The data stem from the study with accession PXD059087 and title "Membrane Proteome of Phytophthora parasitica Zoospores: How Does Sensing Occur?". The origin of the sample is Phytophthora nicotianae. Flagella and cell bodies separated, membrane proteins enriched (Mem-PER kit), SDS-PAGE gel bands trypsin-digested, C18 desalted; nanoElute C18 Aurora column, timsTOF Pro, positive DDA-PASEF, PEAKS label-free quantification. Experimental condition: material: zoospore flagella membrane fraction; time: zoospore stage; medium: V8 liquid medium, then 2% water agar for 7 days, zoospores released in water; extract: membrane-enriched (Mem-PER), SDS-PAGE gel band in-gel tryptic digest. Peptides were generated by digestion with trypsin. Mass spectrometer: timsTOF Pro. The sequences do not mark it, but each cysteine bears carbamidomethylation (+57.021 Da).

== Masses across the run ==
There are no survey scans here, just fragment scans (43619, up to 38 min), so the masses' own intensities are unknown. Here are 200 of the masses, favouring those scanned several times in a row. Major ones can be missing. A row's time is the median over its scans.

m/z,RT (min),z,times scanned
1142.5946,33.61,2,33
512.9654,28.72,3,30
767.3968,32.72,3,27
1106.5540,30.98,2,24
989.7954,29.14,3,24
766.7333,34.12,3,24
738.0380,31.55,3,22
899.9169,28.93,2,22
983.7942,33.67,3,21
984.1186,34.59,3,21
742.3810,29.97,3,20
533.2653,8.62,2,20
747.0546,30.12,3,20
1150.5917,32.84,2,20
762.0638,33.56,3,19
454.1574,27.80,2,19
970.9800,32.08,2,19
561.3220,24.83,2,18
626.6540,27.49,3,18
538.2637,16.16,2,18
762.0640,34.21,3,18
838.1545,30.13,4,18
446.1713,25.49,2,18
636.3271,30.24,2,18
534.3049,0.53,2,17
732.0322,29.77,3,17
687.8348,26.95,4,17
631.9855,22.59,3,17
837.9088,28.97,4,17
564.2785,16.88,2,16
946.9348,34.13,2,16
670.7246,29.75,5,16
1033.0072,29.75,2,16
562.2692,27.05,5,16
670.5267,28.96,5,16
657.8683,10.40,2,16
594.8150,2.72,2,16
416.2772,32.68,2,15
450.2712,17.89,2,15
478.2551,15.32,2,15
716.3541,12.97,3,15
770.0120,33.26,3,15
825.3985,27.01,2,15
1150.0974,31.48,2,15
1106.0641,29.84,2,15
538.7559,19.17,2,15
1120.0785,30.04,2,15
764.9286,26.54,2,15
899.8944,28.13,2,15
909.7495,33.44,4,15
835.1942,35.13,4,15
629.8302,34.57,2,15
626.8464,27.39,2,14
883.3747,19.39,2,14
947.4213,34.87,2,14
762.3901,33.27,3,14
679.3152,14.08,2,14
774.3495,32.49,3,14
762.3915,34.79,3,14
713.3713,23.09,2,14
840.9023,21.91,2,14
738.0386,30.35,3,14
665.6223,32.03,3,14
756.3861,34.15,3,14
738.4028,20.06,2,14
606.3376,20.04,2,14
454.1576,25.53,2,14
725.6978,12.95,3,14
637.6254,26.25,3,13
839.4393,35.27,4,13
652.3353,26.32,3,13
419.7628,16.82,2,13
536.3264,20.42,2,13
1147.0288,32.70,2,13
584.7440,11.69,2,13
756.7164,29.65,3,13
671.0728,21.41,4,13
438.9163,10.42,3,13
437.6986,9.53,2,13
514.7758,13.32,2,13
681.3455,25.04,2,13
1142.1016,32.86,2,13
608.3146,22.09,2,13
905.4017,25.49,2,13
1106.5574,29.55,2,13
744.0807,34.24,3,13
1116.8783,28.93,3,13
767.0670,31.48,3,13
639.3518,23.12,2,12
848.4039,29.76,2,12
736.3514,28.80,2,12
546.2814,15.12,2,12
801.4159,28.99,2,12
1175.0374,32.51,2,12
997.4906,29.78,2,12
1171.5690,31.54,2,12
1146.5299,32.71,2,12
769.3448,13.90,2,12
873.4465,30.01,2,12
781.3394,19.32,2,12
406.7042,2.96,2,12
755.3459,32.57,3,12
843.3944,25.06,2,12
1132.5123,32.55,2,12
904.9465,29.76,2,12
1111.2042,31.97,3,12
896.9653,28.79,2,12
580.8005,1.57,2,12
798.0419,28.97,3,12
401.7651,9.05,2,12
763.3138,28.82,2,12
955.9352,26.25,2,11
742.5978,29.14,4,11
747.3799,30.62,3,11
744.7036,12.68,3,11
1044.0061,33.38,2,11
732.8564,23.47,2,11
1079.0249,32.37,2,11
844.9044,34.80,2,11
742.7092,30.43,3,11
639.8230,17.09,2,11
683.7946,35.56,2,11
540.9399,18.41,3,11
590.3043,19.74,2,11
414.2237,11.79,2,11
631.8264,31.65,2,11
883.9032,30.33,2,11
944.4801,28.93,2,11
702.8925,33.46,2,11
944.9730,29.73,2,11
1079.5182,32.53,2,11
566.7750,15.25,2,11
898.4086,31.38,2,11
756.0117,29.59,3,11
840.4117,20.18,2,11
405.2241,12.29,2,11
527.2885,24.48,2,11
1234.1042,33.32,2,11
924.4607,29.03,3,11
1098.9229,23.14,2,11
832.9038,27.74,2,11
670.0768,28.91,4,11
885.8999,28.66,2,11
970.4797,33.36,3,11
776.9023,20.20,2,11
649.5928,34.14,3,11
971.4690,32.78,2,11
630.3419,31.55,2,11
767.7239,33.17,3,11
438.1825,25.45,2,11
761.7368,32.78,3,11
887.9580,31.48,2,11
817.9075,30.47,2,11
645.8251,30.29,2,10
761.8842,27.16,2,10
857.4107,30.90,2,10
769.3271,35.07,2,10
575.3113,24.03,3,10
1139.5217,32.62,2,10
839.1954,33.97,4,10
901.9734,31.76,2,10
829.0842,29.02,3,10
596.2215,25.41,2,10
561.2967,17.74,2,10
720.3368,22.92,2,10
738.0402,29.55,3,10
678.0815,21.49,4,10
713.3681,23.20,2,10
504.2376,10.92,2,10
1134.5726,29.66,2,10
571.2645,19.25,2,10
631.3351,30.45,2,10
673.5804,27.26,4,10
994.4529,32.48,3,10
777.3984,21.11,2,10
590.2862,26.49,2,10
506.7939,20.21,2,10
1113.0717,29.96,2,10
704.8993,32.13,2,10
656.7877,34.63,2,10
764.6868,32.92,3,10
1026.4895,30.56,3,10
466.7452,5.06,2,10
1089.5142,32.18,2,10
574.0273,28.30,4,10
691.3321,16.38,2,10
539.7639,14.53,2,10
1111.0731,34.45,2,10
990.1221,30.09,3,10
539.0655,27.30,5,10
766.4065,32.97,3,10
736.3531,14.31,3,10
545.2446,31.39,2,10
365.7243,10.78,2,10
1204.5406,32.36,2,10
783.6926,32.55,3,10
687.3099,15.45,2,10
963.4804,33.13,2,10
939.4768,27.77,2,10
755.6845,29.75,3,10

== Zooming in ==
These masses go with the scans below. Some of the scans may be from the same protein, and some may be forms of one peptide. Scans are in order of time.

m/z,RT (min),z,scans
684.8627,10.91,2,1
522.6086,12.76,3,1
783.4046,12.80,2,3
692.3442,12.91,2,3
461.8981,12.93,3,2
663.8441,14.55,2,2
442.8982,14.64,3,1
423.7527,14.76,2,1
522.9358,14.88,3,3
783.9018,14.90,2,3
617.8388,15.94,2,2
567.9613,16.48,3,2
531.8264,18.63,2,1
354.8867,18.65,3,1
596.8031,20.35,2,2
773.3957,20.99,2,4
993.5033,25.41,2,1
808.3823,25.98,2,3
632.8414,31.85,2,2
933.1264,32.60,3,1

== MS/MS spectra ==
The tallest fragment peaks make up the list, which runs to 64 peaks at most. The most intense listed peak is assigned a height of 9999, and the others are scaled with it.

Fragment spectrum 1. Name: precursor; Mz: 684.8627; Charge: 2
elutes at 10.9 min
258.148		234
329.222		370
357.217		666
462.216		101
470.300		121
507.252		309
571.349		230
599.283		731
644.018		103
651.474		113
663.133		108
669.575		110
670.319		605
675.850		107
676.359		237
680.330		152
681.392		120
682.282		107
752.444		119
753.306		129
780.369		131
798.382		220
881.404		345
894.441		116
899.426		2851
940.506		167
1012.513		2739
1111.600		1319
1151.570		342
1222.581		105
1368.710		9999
Hits: {"GSLVITQAHEDAK": "firm"}
Protein: superoxide dismutase (L914_01718, W2JQN7)
Assignments:
b3 258.148
a4 329.222
b4 357.217
y4 462.216
b5 470.300
b6 571.349
y5 599.283
y6 670.319
precursor-H2O(2+) 675.850
precursor-NH3(2+) 676.359
b7-H2O 681.392
b8-H2O 752.444
y7-H2O 780.369
y7 798.382
y8-H2O 881.404
y8 899.426
y9 1012.513
b11 1151.570

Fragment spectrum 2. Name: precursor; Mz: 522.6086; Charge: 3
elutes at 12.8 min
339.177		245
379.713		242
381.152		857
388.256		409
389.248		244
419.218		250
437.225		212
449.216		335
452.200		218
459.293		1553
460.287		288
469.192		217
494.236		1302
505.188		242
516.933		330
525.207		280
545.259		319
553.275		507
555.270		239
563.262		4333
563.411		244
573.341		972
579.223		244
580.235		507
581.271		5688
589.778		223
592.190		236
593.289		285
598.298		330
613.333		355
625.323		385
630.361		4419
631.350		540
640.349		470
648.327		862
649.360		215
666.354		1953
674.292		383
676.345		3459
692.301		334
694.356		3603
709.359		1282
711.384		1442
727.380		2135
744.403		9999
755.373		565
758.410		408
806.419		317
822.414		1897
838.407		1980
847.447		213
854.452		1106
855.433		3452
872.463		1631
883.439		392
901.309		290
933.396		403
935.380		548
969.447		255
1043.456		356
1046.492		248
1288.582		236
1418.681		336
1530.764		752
Hits: {"GGHELSLQNGNAGAIK": "firm"}
Protein: superoxide dismutase (L914_01718, W2JQN7)
Assignments:
b4 381.152
y4 388.256
y5 459.293
b5 494.236
precursor-NH3(3+) 516.933
b11-H2O(2+) 545.259
a6 553.275
b6-H2O 563.262
y6 573.341
b6 581.271
b12(2+) 589.778
y7-NH3 613.333
y7 630.361
b7-H2O 676.345
b7 694.356
y8-NH3 727.380
y8 744.403
b8 822.414
y9-NH3 855.433
y9 872.463

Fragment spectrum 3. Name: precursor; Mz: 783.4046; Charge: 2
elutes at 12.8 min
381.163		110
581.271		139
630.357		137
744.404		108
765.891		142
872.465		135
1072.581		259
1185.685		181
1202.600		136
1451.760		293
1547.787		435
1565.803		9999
Same neutral mass as scan 2, in a different charge state and at about the same time. Recurring here: scan 2's b6, y7, y8 and y9.
Hits: {"GGHELSLQNGNAGAIK": "good"}
Protein: superoxide dismutase (L914_01718, W2JQN7)
Assignments:
b6 581.271
y7 630.357
y8 744.404
y9 872.465
y11 1072.581
y14 1451.760
precursor 1565.803

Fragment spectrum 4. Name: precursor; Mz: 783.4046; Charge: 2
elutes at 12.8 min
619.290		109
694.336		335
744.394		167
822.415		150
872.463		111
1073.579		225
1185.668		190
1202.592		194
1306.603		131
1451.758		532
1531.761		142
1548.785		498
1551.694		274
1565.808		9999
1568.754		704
Same precursor as scan 3 and at about the same time. The peaks in common include scan 3's y8, y9 and y14.
Hits: {"GGHELSLQNGNAGAIK": "good"}
Protein: superoxide dismutase (L914_01718, W2JQN7)
Assignments:
y8 744.394
b8 822.415
y9 872.463
y12 1185.668
b14 1306.603
y14 1451.758
precursor 1565.808

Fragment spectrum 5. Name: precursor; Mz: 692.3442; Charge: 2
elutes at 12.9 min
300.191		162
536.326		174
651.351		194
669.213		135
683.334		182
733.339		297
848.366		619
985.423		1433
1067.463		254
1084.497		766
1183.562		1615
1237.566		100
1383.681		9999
Hits: {"SIVVHDGEDDLGK": "firm"}
Protein: superoxide dismutase (L914_01718, W2JQN7)
Assignments:
b3 300.191
b5 536.326
b6 651.351
precursor-H2O(2+) 683.334
y7 733.339
y8 848.366
y9 985.423
b10 1067.463
y10 1084.497
y11 1183.562
b12 1237.566
precursor 1383.681

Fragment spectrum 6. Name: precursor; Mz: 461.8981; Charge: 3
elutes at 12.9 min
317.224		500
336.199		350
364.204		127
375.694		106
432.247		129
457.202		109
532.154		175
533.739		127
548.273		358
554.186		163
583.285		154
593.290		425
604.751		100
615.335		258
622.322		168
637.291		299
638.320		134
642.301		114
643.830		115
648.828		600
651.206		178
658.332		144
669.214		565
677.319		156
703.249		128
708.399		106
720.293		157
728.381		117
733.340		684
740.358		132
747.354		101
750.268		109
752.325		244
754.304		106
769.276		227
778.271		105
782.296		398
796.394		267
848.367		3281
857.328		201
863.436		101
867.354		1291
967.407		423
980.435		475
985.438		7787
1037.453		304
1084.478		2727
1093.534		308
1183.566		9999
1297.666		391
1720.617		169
The same neutral mass as scan 5, in a different charge state and at about the same time. Shared peaks include that scan's y7, y8 and y11.
Hits: {"SIVVHDGEDDLGK": "firm"}
Protein: superoxide dismutase (L914_01718, W2JQN7)
Assignments:
y4 432.247
y11-H2O(2+) 583.285
y12(2+) 648.828
y7 733.340
y8 848.367
y9-H2O 967.407
y11 1183.566

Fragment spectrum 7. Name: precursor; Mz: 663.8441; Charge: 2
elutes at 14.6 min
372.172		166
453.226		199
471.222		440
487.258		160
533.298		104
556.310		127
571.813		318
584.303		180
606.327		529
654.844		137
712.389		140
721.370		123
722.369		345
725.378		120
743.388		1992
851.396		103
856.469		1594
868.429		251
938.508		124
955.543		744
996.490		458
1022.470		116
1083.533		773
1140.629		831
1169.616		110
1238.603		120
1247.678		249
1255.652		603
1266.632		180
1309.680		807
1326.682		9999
Hits: {"ADGQVIHFQSPK": "firm"}
Protein: Nascent polypeptide-associated complex subunit beta (AM587_10013842, W2N8G0)
Assignments:
b5 471.222
y9-H2O(2+) 533.298
a6 556.310
b6 584.303
y5 606.327
precursor-H2O(2+) 654.844
b7 721.370
y6-H2O 725.378
y6 743.388
b8-NH3 851.396
y7 856.469
b8 868.429
y8-NH3 938.508
y8 955.543
b9 996.490
b10 1083.533
y10 1140.629
y11-NH3 1238.603
y11 1255.652
precursor 1326.682

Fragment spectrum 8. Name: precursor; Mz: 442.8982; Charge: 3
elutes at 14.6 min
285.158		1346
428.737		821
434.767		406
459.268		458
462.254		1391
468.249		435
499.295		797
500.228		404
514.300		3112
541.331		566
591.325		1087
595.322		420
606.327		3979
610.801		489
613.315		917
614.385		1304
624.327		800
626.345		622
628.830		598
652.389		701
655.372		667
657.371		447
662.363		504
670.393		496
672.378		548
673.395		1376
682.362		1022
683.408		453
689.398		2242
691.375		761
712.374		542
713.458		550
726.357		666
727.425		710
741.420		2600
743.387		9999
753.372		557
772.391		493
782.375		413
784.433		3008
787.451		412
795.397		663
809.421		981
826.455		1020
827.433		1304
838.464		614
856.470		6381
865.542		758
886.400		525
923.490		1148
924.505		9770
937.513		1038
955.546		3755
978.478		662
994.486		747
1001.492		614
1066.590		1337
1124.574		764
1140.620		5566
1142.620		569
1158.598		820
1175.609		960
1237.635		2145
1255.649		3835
Same neutral mass as scan 7, at another charge and at about the same time. Recurring here: scan 7's y5, y6, y7, y8, y10 and y11.
Hits: {"ADGQVIHFQSPK": "firm"}
Protein: Nascent polypeptide-associated complex subunit beta (AM587_10013842, W2N8G0)
Assignments:
internal GQV 285.158
y7(2+) 428.737
internal HFQS 500.228
y5 606.327
y6-NH3 726.357
y6 743.387
y7-H2O 838.464
y7 856.470
y8 955.546
b9-H2O 978.478
y10 1140.620
y11-H2O 1237.635
y11 1255.649

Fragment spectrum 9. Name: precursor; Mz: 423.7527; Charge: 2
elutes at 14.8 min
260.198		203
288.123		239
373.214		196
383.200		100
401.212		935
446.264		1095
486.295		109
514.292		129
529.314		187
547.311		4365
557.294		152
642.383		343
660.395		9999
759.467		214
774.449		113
Hits: {"SVITGELK": "firm"}
Protein: superoxide dismutase (L914_01718, W2JQN7)
Assignments:
y2 260.198
internal TGE 288.123
y4 446.264
y5 547.311
y6-H2O 642.383
y6 660.395
y7 759.467

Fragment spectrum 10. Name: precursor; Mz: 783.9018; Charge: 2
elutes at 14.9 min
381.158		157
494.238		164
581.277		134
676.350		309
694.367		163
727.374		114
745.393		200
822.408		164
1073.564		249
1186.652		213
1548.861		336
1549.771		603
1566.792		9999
Against scan 2, the neutral mass is about 0.99 Da heavier. The peaks in common include that scan's b4, b5, b6, b7 and b8. Moved by the same mass: scan 2's y8 to 745.393.
Hits: {"GGHELSLQN(deam)GNAGAIK": "fair", "GGHELSLQNGN(deam)AGAIK": "speculative"}
The fragments leave the site open.
Protein: superoxide dismutase (L914_01718, W2JQN7)
Assignments (top candidate):
b4 381.158
b5 494.238
b6 581.277
b7-H2O 676.350
b7 694.367
y8 745.393
b8 822.408
y11 1073.564
y12 1186.652
precursor 1566.792

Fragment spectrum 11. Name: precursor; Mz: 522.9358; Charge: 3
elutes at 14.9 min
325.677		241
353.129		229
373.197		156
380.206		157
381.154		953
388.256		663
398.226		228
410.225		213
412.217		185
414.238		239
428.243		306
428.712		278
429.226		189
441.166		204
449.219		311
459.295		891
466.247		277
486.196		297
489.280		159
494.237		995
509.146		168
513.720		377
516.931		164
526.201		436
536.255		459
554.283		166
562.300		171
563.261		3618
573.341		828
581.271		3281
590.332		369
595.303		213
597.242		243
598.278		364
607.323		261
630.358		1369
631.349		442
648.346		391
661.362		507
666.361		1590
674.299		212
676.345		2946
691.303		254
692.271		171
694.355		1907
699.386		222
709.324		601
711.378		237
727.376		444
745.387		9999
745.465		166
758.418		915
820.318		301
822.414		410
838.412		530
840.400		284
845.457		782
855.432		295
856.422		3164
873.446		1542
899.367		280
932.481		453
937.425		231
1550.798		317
Against scan 2, this peptide measures about 0.98 Da heavier. Shared peaks include scan 2's b5, b6, b7, b8, y4, y5, y6 and y7. Shifted by that mass: scan 2's y8 to 745.387, y9 to 873.446.
Hits: {"GGHELSLQN(deam)GNAGAIK": "firm"}
Protein: superoxide dismutase (L914_01718, W2JQN7)
Assignments:
y8(2+) 373.197
b4 381.154
y4 388.256
y9-NH3(2+) 428.712
y5 459.295
b5 494.237
precursor-H2O(3+) 516.931
b6-H2O 563.261
y6 573.341
b6 581.271
y7 630.358
a7 666.361
b7-H2O 676.345
b7 694.355
y8 745.387
b8 822.414
y9-NH3 856.422
y9 873.446

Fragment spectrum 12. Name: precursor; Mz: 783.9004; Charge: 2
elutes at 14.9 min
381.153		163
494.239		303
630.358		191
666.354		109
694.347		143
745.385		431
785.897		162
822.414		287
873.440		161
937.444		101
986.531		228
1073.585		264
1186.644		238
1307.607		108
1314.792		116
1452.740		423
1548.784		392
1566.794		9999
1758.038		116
Same neutral mass as scan 11, in a different charge state and at about the same time. Shared peaks include that scan's b4, b5, b7, b8, y7, y8 and y9.
Hits: {"GGHELSLQN(deam)GNAGAIK": "firm"}
Protein: superoxide dismutase (L914_01718, W2JQN7)
Assignments:
b4 381.153
b5 494.239
y7 630.358
a7 666.354
b7 694.347
y8 745.385
b8 822.414
y9 873.440
b9 937.444
y10 986.531
y12 1186.644
b14 1307.607
y14 1452.740
precursor 1566.794

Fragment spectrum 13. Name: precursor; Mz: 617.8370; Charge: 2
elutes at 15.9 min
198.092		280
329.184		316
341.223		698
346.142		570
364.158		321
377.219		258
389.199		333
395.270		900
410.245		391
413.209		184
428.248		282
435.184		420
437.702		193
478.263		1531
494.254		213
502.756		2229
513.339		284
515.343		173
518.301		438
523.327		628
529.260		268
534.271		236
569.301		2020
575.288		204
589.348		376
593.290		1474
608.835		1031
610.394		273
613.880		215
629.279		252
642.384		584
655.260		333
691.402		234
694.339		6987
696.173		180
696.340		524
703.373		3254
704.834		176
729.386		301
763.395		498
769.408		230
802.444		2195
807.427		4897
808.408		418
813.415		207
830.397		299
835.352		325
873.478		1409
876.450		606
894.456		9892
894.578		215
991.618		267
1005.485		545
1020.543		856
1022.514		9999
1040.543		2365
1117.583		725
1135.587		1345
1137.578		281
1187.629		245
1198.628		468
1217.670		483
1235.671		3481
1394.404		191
Hits: {"VLQSLTDTTTR": "firm"}
Protein: subtilisin (L914_07384, W2NK29)
Assignments:
internal LQS 329.184
b3 341.223
y3 377.219
b4-H2O 410.245
b4 428.248
y4 478.263
y9-H2O(2+) 502.756
b5-H2O 523.327
y5 593.290
precursor-H2O(2+) 608.835
b6 642.384
y6 694.339
y7 807.427
y8-H2O 876.450
y8 894.456
y9-NH3 1005.485
y9 1022.514
y10-H2O 1117.583

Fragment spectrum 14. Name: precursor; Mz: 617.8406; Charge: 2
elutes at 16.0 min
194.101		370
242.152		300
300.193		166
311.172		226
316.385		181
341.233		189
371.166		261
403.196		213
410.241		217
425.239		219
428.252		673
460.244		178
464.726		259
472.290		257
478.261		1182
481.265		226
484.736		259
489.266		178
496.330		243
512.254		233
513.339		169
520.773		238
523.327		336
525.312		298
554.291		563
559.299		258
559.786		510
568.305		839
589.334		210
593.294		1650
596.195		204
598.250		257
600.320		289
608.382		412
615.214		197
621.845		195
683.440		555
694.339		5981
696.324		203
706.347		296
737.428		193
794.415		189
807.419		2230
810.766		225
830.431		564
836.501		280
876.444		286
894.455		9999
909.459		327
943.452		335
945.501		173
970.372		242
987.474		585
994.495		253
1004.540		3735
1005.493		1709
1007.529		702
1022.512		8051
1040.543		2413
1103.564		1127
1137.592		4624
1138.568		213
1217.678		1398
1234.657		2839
The same precursor as scan 13 and at about the same time. Shared peaks include that scan's b4, y4, y5, y6, y7, y8 and y9.
Hits: {"VLQSLTDTTTR": "firm"}
Protein: subtilisin (L914_07384, W2NK29)
Assignments:
internal LQ 242.152
b4-H2O 410.241
b4 428.252
y4-H2O 460.244
y4 478.261
b5-H2O 523.327
y10-H2O(2+) 559.299
y10-NH3(2+) 559.786
y10(2+) 568.305
y5 593.294
y6 694.339
y7 807.419
y8-H2O 876.444
y8 894.455
y9-NH3 1005.493
y9 1022.512

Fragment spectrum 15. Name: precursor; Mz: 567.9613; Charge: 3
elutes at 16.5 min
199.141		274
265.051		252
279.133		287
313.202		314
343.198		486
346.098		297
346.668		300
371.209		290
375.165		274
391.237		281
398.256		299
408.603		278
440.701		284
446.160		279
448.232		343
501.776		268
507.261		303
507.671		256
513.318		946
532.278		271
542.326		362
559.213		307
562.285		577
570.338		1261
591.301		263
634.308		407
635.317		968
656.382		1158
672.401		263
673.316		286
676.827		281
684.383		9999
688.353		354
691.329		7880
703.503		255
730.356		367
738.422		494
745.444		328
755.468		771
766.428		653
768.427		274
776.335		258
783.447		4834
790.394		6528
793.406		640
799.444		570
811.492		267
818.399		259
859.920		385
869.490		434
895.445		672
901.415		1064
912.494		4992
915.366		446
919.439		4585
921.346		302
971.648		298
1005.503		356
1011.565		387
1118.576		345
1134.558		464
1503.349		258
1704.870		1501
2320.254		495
Hits: {"RVGSLGNVEVGEDGSVK": "firm"}
Protein: superoxide dismutase (L914_01718, W2JQN7)
Assignments:
b3 313.202
b9-NH3(2+) 448.232
b5 513.318
precursor-NH3(3+) 562.285
b6 570.338
y6 634.308
a7 656.382
y7-H2O 673.316
b14-NH3(2+) 676.827
b7 684.383
y7 691.329
b8-NH3 766.428
b8 783.447
y8 790.394
b9 912.494
y9 919.439
b10 1011.565

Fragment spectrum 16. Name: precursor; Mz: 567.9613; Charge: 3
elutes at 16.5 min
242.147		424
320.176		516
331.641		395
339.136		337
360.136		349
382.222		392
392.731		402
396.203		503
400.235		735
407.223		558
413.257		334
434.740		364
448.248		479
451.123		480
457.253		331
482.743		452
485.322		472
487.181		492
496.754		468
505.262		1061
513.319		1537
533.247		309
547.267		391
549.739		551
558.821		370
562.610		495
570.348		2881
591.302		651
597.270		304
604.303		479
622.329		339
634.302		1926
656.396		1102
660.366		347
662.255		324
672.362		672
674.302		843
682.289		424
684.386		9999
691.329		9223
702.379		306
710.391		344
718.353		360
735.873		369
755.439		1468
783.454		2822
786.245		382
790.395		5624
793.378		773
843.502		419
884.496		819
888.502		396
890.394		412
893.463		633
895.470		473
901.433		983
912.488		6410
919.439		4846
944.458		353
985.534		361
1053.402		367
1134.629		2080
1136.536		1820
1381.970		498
Same precursor as scan 15 and at about the same time. The peaks in common include scan 15's b5, b7, b8, b9, y6, y7, y8 and y9.
Hits: {"RVGSLGNVEVGEDGSVK": "firm"}
Protein: superoxide dismutase (L914_01718, W2JQN7)
Assignments:
b4-H2O 382.222
b4 400.235
a5 485.322
y5 505.262
b5 513.319
y6 634.302
y7-NH3 674.302
b7 684.386
y7 691.329
b8 783.454
y8 790.395
a9 884.496
b9-NH3 895.470
y9-H2O 901.433
b9 912.488
y9 919.439

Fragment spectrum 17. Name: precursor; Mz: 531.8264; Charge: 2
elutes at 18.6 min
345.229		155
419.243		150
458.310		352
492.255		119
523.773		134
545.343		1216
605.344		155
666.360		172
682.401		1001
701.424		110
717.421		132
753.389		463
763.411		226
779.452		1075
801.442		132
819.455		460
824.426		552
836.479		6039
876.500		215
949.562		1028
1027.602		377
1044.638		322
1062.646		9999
Hits: {"LIGPHSIIGR": "firm"}
Protein: superoxide dismutase (L914_01718, W2JQN7)
Assignments:
y3 345.229
y4 458.310
y5 545.343
b6 605.344
y6 682.401
y7 779.452
y8-NH3 819.455
y8 836.479
y9 949.562
precursor 1062.646

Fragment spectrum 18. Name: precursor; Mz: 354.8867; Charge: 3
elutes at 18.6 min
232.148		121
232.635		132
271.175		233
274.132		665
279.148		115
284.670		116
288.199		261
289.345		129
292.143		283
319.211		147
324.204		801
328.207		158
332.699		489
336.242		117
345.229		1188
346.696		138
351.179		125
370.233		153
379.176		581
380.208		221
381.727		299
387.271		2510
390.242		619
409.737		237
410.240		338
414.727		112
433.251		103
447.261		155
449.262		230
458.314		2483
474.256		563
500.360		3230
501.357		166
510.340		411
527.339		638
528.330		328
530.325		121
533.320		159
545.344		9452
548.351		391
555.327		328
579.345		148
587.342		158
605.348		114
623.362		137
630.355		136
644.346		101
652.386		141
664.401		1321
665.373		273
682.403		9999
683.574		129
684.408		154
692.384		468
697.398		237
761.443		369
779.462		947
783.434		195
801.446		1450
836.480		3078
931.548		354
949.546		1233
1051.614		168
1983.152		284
Same neutral mass as scan 17, in a different charge state and at about the same time. The peaks in common include scan 17's b6, y3, y4, y5, y6, y7 and y8.
Hits: {"LIGPHSIIGR": "firm"}
Protein: superoxide dismutase (L914_01718, W2JQN7)
Assignments:
internal GPH 292.143
y3-NH3 328.207
y6-H2O(2+) 332.699
y3 345.229
internal GPHS 379.176
y7-NH3(2+) 381.727
y8-H2O(2+) 409.737
y4 458.314
y5-H2O 527.339
y5 545.344
b6-H2O 587.342
b6 605.348
y6-H2O 664.401
y6-NH3 665.373
y6 682.403
y7-H2O 761.443
y7 779.462
y8 836.480
y9-H2O 931.548

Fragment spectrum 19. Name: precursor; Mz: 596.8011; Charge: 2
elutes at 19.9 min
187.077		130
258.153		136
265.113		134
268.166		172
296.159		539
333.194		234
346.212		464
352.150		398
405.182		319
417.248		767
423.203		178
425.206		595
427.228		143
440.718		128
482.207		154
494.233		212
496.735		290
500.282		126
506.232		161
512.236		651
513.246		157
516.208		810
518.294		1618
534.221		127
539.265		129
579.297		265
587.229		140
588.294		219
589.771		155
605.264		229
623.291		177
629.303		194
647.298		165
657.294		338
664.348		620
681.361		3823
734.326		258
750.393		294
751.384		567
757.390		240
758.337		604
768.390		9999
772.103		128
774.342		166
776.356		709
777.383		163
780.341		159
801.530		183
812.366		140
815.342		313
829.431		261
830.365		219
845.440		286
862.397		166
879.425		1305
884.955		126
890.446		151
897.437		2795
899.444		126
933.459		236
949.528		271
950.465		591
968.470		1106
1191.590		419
Hits: {"(pyro)-QIAESYTAAQK": "firm"}
Protein: Nascent polypeptide-associated complex subunit beta (AM587_10013842, W2N8G0)
Assignments:
a3 268.166
b3 296.159
y3 346.212
internal SYT 352.150
y4 417.248
b4 425.206
b5-H2O 494.233
y5-H2O 500.282
b5 512.236
y5 518.294
precursor-NH3(2+) 588.294
b6-H2O 657.294
y6 681.361
y7-H2O 750.393
b7-H2O 758.337
y7 768.390
b7 776.356
b8-NH3 830.365
y8-H2O 879.425
y8 897.437
y9-H2O 950.465
y9 968.470

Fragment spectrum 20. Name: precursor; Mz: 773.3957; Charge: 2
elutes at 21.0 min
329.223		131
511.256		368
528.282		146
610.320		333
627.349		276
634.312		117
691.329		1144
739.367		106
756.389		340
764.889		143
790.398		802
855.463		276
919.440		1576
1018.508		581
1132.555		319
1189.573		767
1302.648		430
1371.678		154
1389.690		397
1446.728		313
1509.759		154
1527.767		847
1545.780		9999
Against scan 15, the neutral mass is about 156.09 Da lighter. Shared peaks include that scan's y6, y7, y8 and y9. Shifted by that mass: that scan's b8 to 627.349 (b7 here), b10 to 855.463 (b9 here).
Hits: {"VGSLGNVEVGEDGSVK": "firm"}
Protein: superoxide dismutase (L914_01718, W2JQN7)
Assignments:
b6-NH3 511.256
b6 528.282
b7-NH3 610.320
b7 627.349
y6 634.312
y7 691.329
b8-NH3 739.367
b8 756.389
precursor-NH3(2+) 764.889
y8 790.398
b9 855.463
y9 919.440
y10 1018.508
y11 1132.555
y12 1189.573
y13 1302.648
y14-H2O 1371.678
y14 1389.690
y15 1446.728
precursor 1545.780

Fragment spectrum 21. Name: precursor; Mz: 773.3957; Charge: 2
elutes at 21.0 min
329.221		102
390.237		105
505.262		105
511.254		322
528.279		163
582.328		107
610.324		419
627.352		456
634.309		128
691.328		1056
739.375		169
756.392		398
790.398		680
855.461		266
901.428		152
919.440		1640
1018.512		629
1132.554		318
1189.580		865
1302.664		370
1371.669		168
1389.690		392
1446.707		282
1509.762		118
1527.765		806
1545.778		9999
The same precursor as scan 20 and at about the same time. The peaks in common include that scan's y8, y9, y10, y11, y12, y13, y14 and y15.
Hits: {"VGSLGNVEVGEDGSVK": "firm"}
Protein: superoxide dismutase (L914_01718, W2JQN7)
Assignments:
y4 390.237
y5 505.262
b6-NH3 511.254
b6 528.279
b7-NH3 610.324
b7 627.352
y6 634.309
y7 691.328
b8-NH3 739.375
b8 756.392
y8 790.398
b9 855.461
y9-H2O 901.428
y9 919.440
y10 1018.512
y11 1132.554
y12 1189.580
y13 1302.664
y14-H2O 1371.669
y14 1389.690
y15 1446.707
precursor 1545.778

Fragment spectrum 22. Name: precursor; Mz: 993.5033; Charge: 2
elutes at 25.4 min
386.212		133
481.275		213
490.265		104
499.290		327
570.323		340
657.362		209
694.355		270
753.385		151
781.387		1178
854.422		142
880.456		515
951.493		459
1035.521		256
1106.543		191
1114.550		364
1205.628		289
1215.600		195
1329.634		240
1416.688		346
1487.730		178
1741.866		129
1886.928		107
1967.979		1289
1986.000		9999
Hits: {"VQASIASNTYAVSGFNQTK": "firm"}
Protein: Nascent polypeptide-associated complex subunit beta (AM587_10013842, W2N8G0)
Assignments:
b5-H2O 481.275
y4 490.265
b5 499.290
b6 570.323
b7 657.362
y6 694.355
b8-H2O 753.385
y7 781.387
b9-H2O 854.422
y8 880.456
y9 951.493
b10 1035.521
b11 1106.543
y10 1114.550
b12 1205.628
y11 1215.600
y12 1329.634
y13 1416.688
y14 1487.730
y17-NH3 1741.866
y18 1886.928
precursor 1986.000

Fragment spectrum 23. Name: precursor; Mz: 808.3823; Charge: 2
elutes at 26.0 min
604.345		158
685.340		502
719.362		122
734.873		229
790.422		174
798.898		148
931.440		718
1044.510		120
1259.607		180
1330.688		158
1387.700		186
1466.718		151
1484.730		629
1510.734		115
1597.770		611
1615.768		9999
Hits: {"MPQTNLPDDLADTGK": "good"}
Protein: MIR domain-containing protein (L916_05500, W2JCI2)
Assignments:
b6 685.340
y7 719.362
y9 931.440
y10 1044.510
y12 1259.607
y14-H2O 1466.718
y14 1484.730
precursor 1615.768

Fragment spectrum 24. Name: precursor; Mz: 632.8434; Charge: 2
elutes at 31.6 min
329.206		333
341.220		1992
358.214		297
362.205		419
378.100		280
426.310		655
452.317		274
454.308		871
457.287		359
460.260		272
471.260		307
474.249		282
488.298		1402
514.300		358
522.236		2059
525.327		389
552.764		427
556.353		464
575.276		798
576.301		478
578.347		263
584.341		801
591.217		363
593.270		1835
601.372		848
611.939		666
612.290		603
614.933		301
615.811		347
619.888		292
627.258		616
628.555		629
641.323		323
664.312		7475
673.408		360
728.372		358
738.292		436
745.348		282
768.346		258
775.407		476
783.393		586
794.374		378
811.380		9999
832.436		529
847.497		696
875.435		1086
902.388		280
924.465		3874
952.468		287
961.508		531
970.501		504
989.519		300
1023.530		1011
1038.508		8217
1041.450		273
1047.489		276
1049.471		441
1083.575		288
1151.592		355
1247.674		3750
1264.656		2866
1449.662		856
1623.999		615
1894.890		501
Hits: {"LLNLFAACGTGK": "firm"}
Protein: MIR domain-containing protein (L916_05500, W2JCI2)
Assignments:
b3 341.220
y4 362.205
a4 426.310
b4 454.308
y5 522.236
y11(2+) 576.301
b5-NH3 584.341
y6 593.270
b5 601.372
y7 664.312
y8 811.380
y9 924.465
y10 1038.508
y11 1151.592

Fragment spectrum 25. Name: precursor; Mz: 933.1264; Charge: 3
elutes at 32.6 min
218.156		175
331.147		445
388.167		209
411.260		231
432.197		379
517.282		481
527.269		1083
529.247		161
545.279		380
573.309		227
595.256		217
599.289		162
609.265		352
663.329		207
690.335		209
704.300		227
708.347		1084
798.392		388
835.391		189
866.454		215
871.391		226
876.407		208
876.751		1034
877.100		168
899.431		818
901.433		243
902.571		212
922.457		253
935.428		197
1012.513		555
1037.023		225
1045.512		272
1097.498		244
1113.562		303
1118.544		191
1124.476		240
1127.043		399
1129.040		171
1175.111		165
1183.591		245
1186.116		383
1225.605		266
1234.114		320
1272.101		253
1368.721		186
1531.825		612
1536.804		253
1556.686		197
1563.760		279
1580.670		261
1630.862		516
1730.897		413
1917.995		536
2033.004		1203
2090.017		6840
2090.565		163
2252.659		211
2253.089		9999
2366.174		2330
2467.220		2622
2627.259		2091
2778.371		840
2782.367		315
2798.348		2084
Compared with scan 1, this peptide measures about 1428.65 Da heavier. Recurring here: scan 1's y5, y7, y8 and y9.
Hits: {"AVCTLYGDDATVYGSLVITQAHEDAK": "good"}
Protein: superoxide dismutase (L914_01718, W2JQN7)
Assignments:
y2 218.156
b3 331.147
b4 432.197
a5 517.282
b5-H2O 527.269
b5 545.279
y5 599.289
b6-H2O 690.335
b6 708.347
y7 798.392
y16(2+) 866.454
y8 899.431
y9 1012.513
y20(2+) 1045.512
y21-NH3(2+) 1118.544
y21(2+) 1127.043
y22(2+) 1183.591
y23-NH3(2+) 1225.605
y23(2+) 1234.114
y13 1368.721
y15 1630.862
y18 1917.995
y19 2033.004
y20 2090.017
y21 2253.089
y22 2366.174
y23 2467.220
y24 2627.259

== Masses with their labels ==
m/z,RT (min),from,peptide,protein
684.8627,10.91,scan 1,GSLVITQAHEDAK,superoxide dismutase (W2JQN7)
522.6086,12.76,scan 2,GGHELSLQNGNAGAIK,superoxide dismutase (W2JQN7)
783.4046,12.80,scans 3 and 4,GGHELSLQNGNAGAIK,superoxide dismutase (W2JQN7)
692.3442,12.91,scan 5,SIVVHDGEDDLGK,superoxide dismutase (W2JQN7)
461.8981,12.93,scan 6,SIVVHDGEDDLGK,superoxide dismutase (W2JQN7)
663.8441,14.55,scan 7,ADGQVIHFQSPK,Nascent polypeptide-associated complex subunit beta (W2N8G0)
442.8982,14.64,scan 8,ADGQVIHFQSPK,Nascent polypeptide-associated complex subunit beta (W2N8G0)
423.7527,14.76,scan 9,SVITGELK,superoxide dismutase (W2JQN7)
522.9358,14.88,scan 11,GGHELSLQN(deam)GNAGAIK,superoxide dismutase (W2JQN7)
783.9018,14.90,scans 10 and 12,GGHELSLQN(deam)GNAGAIK,superoxide dismutase (W2JQN7)
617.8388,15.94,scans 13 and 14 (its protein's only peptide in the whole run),VLQSLTDTTTR,subtilisin (W2NK29) (rests on one peptide)
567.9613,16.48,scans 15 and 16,RVGSLGNVEVGEDGSVK,superoxide dismutase (W2JQN7)
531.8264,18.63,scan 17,LIGPHSIIGR,superoxide dismutase (W2JQN7)
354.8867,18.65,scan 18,LIGPHSIIGR,superoxide dismutase (W2JQN7)
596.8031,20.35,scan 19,(pyro)-QIAESYTAAQK,Nascent polypeptide-associated complex subunit beta (W2N8G0)
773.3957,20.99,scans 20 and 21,VGSLGNVEVGEDGSVK,superoxide dismutase (W2JQN7)
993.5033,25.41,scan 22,VQASIASNTYAVSGFNQTK,Nascent polypeptide-associated complex subunit beta (W2N8G0)
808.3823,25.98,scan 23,MPQTNLPDDLADTGK,MIR domain-containing protein (W2JCI2)
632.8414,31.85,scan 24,LLNLFAACGTGK,MIR domain-containing protein (W2JCI2)
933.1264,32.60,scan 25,AVCTLYGDDATVYGSLVITQAHEDAK,superoxide dismutase (W2JQN7)

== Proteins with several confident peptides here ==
- Scans 1, 2, 3, 4, 5, 6, 9, 10, 11, 12, 15, 16, 17, 18, 20, 21 and 25: 8 peptides of superoxide dismutase (L914_01718, W2JQN7). These scans cover residues 4-37, 82-98 and 108-146 of its 155 residues.
- Scans 7, 8, 19 and 22: 3 peptides of Nascent polypeptide-associated complex subunit beta (AM587_10013842, W2N8G0). These scans cover residues 68-98 and 121-131 of its 162 residues.
- Scans 23 and 24: 2 peptides of MIR domain-containing protein (L916_05500, W2JCI2). These scans cover residues 1932-1946 and 1954-1965 of its 3789 residues.